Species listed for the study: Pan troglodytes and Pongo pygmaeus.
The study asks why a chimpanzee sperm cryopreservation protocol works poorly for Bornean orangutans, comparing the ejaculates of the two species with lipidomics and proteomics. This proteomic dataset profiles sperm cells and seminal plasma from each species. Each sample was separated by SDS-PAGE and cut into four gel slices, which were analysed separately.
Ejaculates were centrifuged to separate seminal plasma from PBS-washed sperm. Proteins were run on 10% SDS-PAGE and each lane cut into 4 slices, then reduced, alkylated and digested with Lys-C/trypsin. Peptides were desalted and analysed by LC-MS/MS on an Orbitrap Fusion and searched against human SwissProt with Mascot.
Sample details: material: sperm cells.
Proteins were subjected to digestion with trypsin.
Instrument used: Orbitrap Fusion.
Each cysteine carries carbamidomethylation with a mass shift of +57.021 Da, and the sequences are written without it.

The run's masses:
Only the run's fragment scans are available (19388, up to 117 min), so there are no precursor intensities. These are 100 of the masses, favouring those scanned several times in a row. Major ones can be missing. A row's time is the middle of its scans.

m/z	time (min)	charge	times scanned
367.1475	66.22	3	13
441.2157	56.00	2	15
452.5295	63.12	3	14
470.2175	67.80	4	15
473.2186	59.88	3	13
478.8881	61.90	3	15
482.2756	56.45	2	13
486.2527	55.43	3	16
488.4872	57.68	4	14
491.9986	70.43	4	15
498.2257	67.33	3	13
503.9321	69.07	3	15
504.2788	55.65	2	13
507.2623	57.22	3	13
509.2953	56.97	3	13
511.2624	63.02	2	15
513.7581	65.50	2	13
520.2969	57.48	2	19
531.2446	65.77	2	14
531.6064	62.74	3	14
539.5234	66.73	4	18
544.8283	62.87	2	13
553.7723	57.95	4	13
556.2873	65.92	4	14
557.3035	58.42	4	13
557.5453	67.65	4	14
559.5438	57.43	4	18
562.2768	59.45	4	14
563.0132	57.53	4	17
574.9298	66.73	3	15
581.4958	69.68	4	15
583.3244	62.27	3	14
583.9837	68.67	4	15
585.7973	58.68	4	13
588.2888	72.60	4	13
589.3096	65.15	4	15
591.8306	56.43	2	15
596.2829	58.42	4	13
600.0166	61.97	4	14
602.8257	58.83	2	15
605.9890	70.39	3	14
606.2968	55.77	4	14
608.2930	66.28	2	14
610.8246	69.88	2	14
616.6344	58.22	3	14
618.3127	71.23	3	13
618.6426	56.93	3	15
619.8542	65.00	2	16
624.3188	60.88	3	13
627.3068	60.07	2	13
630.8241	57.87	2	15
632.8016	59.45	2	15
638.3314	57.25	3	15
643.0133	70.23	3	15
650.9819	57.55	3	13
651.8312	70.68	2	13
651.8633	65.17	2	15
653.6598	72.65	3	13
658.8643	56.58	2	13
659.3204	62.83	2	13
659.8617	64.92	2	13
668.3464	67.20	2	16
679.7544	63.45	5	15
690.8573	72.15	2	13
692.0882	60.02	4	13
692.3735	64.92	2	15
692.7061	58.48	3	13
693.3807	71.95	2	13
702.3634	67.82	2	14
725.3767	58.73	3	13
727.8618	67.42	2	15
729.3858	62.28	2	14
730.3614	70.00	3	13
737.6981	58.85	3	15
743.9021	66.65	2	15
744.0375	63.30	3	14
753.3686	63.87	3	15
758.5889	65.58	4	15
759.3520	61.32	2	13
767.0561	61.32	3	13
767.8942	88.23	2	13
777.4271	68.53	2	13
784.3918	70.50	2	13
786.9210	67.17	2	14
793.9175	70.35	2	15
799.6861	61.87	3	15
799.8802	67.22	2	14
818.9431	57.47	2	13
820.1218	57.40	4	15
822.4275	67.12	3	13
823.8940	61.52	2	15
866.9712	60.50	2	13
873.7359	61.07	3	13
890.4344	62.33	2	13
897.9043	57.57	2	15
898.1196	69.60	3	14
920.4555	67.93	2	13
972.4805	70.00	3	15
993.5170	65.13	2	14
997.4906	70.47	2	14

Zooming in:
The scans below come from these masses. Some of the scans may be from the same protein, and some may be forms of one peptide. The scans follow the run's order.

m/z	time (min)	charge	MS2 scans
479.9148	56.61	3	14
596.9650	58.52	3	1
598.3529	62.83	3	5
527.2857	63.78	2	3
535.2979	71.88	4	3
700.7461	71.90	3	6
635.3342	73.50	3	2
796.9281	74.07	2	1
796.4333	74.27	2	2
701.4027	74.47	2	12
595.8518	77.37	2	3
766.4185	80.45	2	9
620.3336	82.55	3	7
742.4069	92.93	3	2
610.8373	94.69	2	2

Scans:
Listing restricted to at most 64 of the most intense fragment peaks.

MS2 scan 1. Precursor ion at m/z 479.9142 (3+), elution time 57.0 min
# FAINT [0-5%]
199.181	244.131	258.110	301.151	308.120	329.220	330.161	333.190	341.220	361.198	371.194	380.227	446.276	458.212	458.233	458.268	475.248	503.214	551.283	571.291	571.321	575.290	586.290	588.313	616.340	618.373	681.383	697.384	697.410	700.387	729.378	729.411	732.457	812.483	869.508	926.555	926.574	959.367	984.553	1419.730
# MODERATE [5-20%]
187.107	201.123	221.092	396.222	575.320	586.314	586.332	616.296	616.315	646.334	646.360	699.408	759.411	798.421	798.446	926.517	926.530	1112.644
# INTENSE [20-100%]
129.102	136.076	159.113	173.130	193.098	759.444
Assignment: unassigned

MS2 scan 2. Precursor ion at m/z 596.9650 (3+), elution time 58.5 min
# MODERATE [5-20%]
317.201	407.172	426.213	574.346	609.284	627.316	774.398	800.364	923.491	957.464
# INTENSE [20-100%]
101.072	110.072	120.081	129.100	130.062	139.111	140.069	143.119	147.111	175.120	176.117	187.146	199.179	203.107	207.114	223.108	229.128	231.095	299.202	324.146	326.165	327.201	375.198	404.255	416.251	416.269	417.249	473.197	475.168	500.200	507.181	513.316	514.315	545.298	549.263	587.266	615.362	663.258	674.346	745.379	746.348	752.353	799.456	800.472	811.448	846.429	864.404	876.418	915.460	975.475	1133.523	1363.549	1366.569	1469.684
Assignment: GVGIISEGTETAEEVAAR
Match confidence: very high
Source protein: Sodium/potassium-transporting ATPase subunit alpha (ATP1A4, A0A6D2X9T4)
Fragment ions:
* 674.346 = y6
* 545.298 = y5
* 175.120 = y1
* 846.429 = y8
* 416.269 = y4
* 975.475 = y9
* 745.379 = y7
* 327.201 = b4
* 229.128 = y2-NH3
* 1133.523 = y11
* 957.464 = y9-H2O

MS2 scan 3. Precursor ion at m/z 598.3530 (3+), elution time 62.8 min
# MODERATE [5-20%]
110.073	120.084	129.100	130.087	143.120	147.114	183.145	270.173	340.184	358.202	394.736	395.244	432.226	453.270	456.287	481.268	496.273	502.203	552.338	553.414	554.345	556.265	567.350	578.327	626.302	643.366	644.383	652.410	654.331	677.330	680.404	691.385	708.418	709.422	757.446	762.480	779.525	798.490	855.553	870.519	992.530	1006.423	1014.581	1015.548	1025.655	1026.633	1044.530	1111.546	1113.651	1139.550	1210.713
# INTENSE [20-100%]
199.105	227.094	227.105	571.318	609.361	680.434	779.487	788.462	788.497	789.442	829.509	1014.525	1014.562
Assignment: VKPELLVPEPLFQGVK
Match confidence: high
Source protein: SPATA31 subfamily H member 1 (SPATA31H1, H2RE71)
Fragment ions:
* 788.462 = y7
* 680.434 = b6
* 779.487 = b7
* 1014.562 = y9
* 120.084 = immonium F
* 340.184 = int(PEL)
* 453.270 = int(PELL)
* 578.327 = y5
* 567.350 = b5
* 394.736 = y7++
* 552.338 = int(PELLV)
* 1113.651 = y10
* 432.226 = int(FQGV)
* 762.480 = b7-NH3
* 130.087 = y1-NH3
* 147.114 = y1

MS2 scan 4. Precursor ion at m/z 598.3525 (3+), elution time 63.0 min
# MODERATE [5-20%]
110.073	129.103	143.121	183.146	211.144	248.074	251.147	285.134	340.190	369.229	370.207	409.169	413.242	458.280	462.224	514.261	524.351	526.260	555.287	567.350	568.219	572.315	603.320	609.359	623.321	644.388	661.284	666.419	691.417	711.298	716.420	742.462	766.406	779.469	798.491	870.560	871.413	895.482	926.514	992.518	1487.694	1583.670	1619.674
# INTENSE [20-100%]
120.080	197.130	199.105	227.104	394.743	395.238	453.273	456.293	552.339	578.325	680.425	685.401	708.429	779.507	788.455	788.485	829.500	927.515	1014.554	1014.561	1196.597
The same precursor as scan 3 and at about the same time. The peaks in common include scan 3's b5, b6, y5, y7, y7++ and y9.
Assignment: VKPELLVPEPLFQGVK
Match confidence: high
Source protein: SPATA31 subfamily H member 1 (SPATA31H1, H2RE71)
Fragment ions:
* 788.455 = y7
* 779.507 = b7
* 680.425 = b6
* 120.080 = immonium F
* 1014.561 = y9
* 552.339 = int(PELLV)
* 578.325 = y5
* 453.273 = int(PELL)
* 394.743 = y7++
* 129.103 = y1-H2O
* 691.417 = y6
* 211.144 = b2-NH3
* 567.350 = b5

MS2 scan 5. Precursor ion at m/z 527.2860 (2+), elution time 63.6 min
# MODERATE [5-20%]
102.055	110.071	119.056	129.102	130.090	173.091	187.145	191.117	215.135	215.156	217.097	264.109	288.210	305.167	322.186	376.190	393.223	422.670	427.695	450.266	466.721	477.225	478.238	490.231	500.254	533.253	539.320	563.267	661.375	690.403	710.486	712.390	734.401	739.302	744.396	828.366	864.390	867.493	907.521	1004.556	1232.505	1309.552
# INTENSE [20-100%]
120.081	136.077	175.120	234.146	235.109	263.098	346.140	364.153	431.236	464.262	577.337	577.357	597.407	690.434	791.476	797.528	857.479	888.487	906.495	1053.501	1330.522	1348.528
Assignment: FDTLLAAFR
Match confidence: very high
Source protein: EFHB isoform 1 (EFHB, A0A6D2Y9K8)
Fragment ions:
* 791.476 = y7
* 577.337 = y5
* 120.081 = immonium F
* 464.262 = y4
* 364.153 = b3
* 690.434 = y6
* 906.495 = y8
* 235.109 = a2
* 346.140 = b3-H2O
* 263.098 = b2
* 175.120 = y1
* 888.487 = y8-H2O
* 376.190 = y3-NH3
* 322.186 = y2
* 393.223 = y3
* 477.225 = b4

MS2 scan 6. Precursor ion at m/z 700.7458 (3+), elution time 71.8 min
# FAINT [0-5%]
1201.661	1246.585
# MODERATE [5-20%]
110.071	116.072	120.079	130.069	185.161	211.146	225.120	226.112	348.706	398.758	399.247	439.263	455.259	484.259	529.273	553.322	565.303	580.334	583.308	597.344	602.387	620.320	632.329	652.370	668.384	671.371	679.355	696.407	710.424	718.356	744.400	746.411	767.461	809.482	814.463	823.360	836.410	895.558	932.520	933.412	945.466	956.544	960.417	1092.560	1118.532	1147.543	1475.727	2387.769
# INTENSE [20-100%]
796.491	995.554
Assignment: LVNQQLLADPLVPPQLTIK
Match confidence: high
Source protein: NADH-ubiquinone oxidoreductase 75 kDa subunit, mitochondrial (NDUFS1, Q0MQG2)
Fragment ions:
* 796.491 = y7
* 995.554 = b9
* 696.407 = b6
* 809.482 = b7
* 895.558 = y8
* 455.259 = b4
* 565.303 = b5-H2O
* 602.387 = y5

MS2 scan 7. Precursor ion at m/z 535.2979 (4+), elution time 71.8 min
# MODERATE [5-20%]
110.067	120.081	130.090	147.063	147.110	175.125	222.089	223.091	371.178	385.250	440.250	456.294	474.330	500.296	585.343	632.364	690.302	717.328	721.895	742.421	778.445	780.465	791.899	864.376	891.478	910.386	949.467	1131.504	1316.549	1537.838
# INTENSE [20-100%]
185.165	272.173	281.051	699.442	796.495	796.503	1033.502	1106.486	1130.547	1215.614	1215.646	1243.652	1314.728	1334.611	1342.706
Assignment: LVNQQLLADPLVPPQLTIK plus a calcium ion in place of two protons (+37.947 Da), site not determined
Match confidence: high
Source protein: NADH-ubiquinone oxidoreductase 75 kDa subunit, mitochondrial (NDUFS1, Q0MQG2)
Fragment ions:
* 1342.706 = b12
* 699.442 = y6
* 796.495 = y7
* 1033.502 = b9
* 1130.547 = b10
* 185.165 = a2
* 474.330 = y4
* 778.445 = y14++
* 440.250 = int(PQLT)
* 721.895 = y13++

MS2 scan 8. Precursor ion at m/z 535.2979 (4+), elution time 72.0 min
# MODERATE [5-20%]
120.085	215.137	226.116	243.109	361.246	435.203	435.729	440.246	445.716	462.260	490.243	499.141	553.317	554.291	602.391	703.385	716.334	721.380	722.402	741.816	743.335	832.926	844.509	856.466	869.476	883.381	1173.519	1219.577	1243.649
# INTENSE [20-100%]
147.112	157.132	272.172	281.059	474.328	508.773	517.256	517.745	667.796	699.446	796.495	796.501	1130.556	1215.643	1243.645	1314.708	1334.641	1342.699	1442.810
Same precursor as scan 7 and at about the same time. The peaks in common include scan 7's b10, b12, y4, y6 and y7.
Assignment: LVNQQLLADPLVPPQLTIK with a calcium ion in place of two protons (+37.947 Da) (unlocalised)
Match confidence: high
Source protein: NADH-ubiquinone oxidoreductase 75 kDa subunit, mitochondrial (NDUFS1, Q0MQG2)
Fragment ions:
* 1215.643 = a11
* 1342.699 = b12
* 699.446 = y6
* 1130.556 = b10
* 796.495 = y7
* 1243.645 = b11
* 1314.708 = a12
* 147.112 = y1
* 1442.810 = y13
* 474.328 = y4
* 602.391 = y5
* 361.246 = y3

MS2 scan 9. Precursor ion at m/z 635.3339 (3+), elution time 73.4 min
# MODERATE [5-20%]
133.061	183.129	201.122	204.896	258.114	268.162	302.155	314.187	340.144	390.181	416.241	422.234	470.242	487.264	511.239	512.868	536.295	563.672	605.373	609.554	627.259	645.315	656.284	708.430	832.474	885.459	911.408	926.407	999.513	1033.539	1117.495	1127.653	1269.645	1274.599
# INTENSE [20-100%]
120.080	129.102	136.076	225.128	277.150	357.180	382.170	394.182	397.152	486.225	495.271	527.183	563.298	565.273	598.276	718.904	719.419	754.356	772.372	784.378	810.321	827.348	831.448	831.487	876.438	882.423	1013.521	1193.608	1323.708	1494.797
Assignment: (-17.03)-QLDQILQNHPEIVFAR
Match confidence: high
Source protein: Sodium/potassium-transporting ATPase subunit alpha (ATP1A4, A0A6D2X9T4)
Fragment ions:
* 1323.708 = y11
* 120.080 = immonium F
* 831.487 = y7
* 718.904 = y12++
* 1193.608 = y10-NH3
* 831.448 = y14-H2O++
* 605.373 = y5
* 340.144 = b3
* 416.241 = y7++

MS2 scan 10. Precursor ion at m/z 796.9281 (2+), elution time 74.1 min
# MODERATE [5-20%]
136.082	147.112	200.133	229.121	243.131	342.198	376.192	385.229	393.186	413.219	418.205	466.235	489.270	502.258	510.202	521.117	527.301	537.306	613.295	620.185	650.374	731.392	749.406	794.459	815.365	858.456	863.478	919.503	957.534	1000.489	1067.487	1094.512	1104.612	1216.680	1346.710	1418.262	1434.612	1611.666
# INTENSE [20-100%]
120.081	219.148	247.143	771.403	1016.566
Assignment: unknown

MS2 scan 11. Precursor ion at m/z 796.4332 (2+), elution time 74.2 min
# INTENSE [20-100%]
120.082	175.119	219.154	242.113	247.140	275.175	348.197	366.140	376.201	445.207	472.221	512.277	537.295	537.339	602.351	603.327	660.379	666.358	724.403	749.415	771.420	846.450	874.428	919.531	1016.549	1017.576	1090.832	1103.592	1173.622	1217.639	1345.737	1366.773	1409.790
Assignment: FVELSPGLFLQDVK
Match confidence: high
Source protein: SPATA31 subfamily H member 1 (SPATA31H1, H2RE71)
Fragment ions:
* 120.082 = immonium F
* 1103.592 = b10
* 919.531 = y8
* 247.140 = b2
* 602.351 = y5
* 1345.737 = y12
* 242.113 = int(SPG)
* 348.197 = a3
* 749.415 = y6

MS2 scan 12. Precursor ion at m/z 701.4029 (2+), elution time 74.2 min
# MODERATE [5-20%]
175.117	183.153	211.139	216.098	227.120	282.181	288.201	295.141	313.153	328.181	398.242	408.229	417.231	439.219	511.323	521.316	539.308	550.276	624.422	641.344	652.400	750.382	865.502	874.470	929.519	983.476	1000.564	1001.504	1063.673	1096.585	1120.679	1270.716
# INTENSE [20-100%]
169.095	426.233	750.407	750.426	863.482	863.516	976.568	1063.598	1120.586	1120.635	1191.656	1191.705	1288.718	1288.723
Assignment: LPAGSILGYLELR
Match confidence: very high
Source protein: T0129055 isoform 1 (CK820_G0036807, A0A2J8KPM7)
Fragment ions:
* 1120.635 = y10
* 1191.656 = y11
* 750.407 = y6
* 976.568 = y8
* 426.233 = b5
* 1288.723 = y12
* 1063.598 = y9
* 169.095 = int(PA)
* 863.482 = y7
* 511.323 = a6
* 175.117 = y1
* 183.153 = a2
* 539.308 = b6
* 288.201 = y2
* 521.316 = b6-H2O
* 282.181 = b3
* 408.229 = b5-H2O
* 1270.716 = y12-H2O
* 211.139 = b2
* 652.400 = b7
* 216.098 = int(AGS)
* 1096.585 = b11-H2O

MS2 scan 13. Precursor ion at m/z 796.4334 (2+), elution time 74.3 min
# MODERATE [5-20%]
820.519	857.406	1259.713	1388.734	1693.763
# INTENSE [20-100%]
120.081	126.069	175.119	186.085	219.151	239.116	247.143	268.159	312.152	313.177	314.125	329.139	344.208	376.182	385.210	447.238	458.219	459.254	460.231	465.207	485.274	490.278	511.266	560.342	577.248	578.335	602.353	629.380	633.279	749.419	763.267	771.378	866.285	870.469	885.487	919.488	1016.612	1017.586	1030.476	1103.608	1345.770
The same precursor as scan 11 and at about the same time. The peaks in common include scan 11's b2, b10, y5 and y6.
Assignment: FVELSPGLFLQDVK
Match confidence: high
Source protein: SPATA31 subfamily H member 1 (SPATA31H1, H2RE71)
Fragment ions:
* 1103.608 = b10
* 120.081 = immonium F
* 219.151 = a2
* 247.143 = b2
* 376.182 = b3
* 602.353 = y5
* 749.419 = y6

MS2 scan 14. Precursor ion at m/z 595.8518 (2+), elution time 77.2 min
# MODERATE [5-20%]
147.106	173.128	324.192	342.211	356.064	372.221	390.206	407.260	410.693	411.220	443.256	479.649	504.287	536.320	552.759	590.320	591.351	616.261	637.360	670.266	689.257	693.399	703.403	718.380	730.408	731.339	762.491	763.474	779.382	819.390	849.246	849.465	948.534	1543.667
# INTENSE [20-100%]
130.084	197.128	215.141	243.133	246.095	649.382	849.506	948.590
Assignment: ELVSLIEFLK
Match confidence: very high
Source protein: Dynein axonemal heavy chain 3 (DNAH3, A0A6D2W8J6)
Fragment ions:
* 849.506 = y7
* 215.141 = a2
* 243.133 = b2
* 649.382 = y5
* 130.084 = y1-NH3
* 948.590 = y8
* 407.260 = y3
* 762.491 = y6
* 324.192 = b3-H2O
* 411.220 = b4-H2O

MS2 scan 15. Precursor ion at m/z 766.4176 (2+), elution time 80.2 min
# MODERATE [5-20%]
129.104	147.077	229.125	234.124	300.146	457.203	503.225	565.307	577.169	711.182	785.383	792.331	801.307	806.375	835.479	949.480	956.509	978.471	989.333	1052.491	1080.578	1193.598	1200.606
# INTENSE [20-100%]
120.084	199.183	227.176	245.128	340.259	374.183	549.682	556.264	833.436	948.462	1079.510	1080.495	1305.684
Assignment: LIILMDPFEEALK
Match confidence: high
Source protein: Long-chain-fatty-acid--CoA ligase (ACSL6, G2HEM6)
Fragment ions:
* 199.183 = a2
* 227.176 = b2
* 833.436 = y7
* 340.259 = b3
* 948.462 = y8
* 1079.510 = y9
* 245.128 = int(PF)
* 1305.684 = y11

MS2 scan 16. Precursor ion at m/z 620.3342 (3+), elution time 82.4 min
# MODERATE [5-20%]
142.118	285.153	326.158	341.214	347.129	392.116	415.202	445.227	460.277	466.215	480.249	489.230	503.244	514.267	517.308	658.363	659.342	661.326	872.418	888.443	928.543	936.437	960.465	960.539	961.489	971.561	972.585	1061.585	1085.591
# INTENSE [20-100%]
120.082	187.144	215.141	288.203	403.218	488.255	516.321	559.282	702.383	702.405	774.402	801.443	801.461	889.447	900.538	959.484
Assignment: ITGEPLYNAVVWLDLR
Match confidence: low
Alternative assignments: LTGEPLYNAVVWLDLR - low
These differ only by I and L, which have the same mass.
Source protein: glycerol kinase (GK2, H2RF88)
Fragment ions, taking the likeliest candidate:
* 801.461 = y6
* 959.484 = b9
* 900.538 = y7
* 702.383 = y5
* 288.203 = y2
* 774.402 = b7
* 516.321 = y4
* 187.144 = a2
* 215.141 = b2
* 514.267 = int(VWLD)
* 1085.591 = y9
* 888.443 = b8
* 285.153 = int(NAV)
* 480.249 = b5-H2O
* 971.561 = y8

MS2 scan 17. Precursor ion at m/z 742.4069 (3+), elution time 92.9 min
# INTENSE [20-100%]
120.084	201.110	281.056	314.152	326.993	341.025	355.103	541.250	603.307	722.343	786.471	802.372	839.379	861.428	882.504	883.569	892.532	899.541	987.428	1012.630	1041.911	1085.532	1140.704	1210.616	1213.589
Assignment: NPSPALGSDFVQLLSLLQTPK
Match confidence: high
Source protein: T0129055 isoform 1 (CK820_G0036807, A0A2J8KPM7)
Fragment ions:
* 1085.532 = b11
* 1213.589 = b12
* 839.379 = b9
* 786.471 = y7
* 899.541 = y8
* 1140.704 = y10
* 1012.630 = y9

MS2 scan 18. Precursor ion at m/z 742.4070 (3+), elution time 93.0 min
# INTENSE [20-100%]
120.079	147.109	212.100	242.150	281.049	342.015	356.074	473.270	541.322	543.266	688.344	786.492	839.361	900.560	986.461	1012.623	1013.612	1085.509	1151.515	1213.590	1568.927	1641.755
The same precursor as scan 17 and at about the same time. The peaks in common include that scan's b11, b12 and y9.
Assignment: NPSPALGSDFVQLLSLLQTPK
Match confidence: high
Source protein: T0129055 isoform 1 (CK820_G0036807, A0A2J8KPM7)
Fragment ions:
* 986.461 = b10
* 1213.590 = b12
* 242.150 = int(ALG)
* 147.109 = y1
* 120.079 = immonium F
* 212.100 = b2
* 473.270 = y4
* 1012.623 = y9
* 1085.509 = b11

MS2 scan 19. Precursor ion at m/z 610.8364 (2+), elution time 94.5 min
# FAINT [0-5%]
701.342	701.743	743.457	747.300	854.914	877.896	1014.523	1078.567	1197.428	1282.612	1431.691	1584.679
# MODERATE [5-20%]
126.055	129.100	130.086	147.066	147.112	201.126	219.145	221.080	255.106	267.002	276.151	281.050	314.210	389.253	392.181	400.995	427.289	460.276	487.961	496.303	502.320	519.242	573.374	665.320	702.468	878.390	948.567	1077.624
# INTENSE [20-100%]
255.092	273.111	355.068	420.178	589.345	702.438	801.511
Assignment: (+42.01)-TEFVLSLLEK
Match confidence: very high
Source protein: Long-chain-fatty-acid--CoA ligase (ACSL6, G2HEM6)
Fragment ions:
* 702.438 = y6
* 255.092 = b2-H2O
* 801.511 = y7
* 420.178 = b3
* 273.111 = b2
* 589.345 = y5
* 948.567 = y8
* 502.320 = y4
* 392.181 = a3
* 276.151 = y2
* 1077.624 = y9
* 519.242 = b4
* 427.289 = int(LSLL)
* 129.100 = y1-H2O
* 130.086 = y1-NH3
* 147.112 = y1
* 701.342 = b6-H2O

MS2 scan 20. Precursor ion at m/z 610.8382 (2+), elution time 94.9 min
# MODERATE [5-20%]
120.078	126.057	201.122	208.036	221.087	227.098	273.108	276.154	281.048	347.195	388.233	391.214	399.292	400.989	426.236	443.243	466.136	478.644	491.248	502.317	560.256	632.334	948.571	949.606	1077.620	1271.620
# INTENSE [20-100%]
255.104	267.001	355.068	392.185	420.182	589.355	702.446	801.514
The same precursor as scan 19 and at about the same time. Shared peaks include scan 19's b3, y2, y4, y5, y6, y7, y8 and y9.
Assignment: (+42.01)-TEFVLSLLEK
Match confidence: very high
Source protein: Long-chain-fatty-acid--CoA ligase (ACSL6, G2HEM6)
Fragment ions:
* 589.355 = y5
* 702.446 = y6
* 420.182 = b3
* 801.514 = y7
* 392.185 = a3
* 1077.620 = y9
* 273.108 = b2
* 502.317 = y4
* 632.334 = b5
* 276.154 = y2
* 948.571 = y8

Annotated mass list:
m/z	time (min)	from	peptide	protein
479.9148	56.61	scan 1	no label	-
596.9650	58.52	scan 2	GVGIISEGTETAEEVAAR	ATP1A4
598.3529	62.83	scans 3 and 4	VKPELLVPEPLFQGVK	SPATA31H1
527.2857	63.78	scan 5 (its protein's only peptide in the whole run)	FDTLLAAFR	EFHB (rests on one peptide)
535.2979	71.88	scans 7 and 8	LVNQQLLADPLVPPQLTIK with a calcium ion in place of two protons (+37.947 Da) (unlocalised)	NDUFS1
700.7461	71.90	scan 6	LVNQQLLADPLVPPQLTIK	NDUFS1
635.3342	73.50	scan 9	(-17.03)-QLDQILQNHPEIVFAR	ATP1A4
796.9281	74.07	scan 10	no label	-
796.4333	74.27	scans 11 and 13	FVELSPGLFLQDVK	SPATA31H1
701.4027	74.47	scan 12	LPAGSILGYLELR	T0129055 isoform 1 (A0A2J8KPM7)
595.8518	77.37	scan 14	ELVSLIEFLK	DNAH3
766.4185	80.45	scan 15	LIILMDPFEEALK	ACSL6
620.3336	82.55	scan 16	ITGEPLYNAVVWLDLR (I or L uncertain)	GK2
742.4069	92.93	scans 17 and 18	NPSPALGSDFVQLLSLLQTPK	T0129055 isoform 1 (A0A2J8KPM7)
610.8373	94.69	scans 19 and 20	(+42.01)-TEFVLSLLEK	ACSL6

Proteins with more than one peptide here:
- Scans 2 and 9: 2 peptides of Sodium/potassium-transporting ATPase subunit alpha (ATP1A4, A0A6D2X9T4). These scans cover residues 636-653 and 683-698 of its 1029 residues.
- Scans 3, 4, 11 and 13: 2 peptides of SPATA31 subfamily H member 1 (SPATA31H1, H2RE71). These scans cover residues 1238-1251 and 1466-1481 of its 5326 residues.
- Scans 12, 17 and 18: 2 peptides of T0129055 isoform 1 (CK820_G0036807, A0A2J8KPM7). These scans cover residues 563-575 and 1078-1098 of its 1252 residues.
- Scans 15, 19 and 20: 2 peptides of Long-chain-fatty-acid--CoA ligase (ACSL6, G2HEM6). These scans cover residues 2-11 and 234-246 of its 708 residues.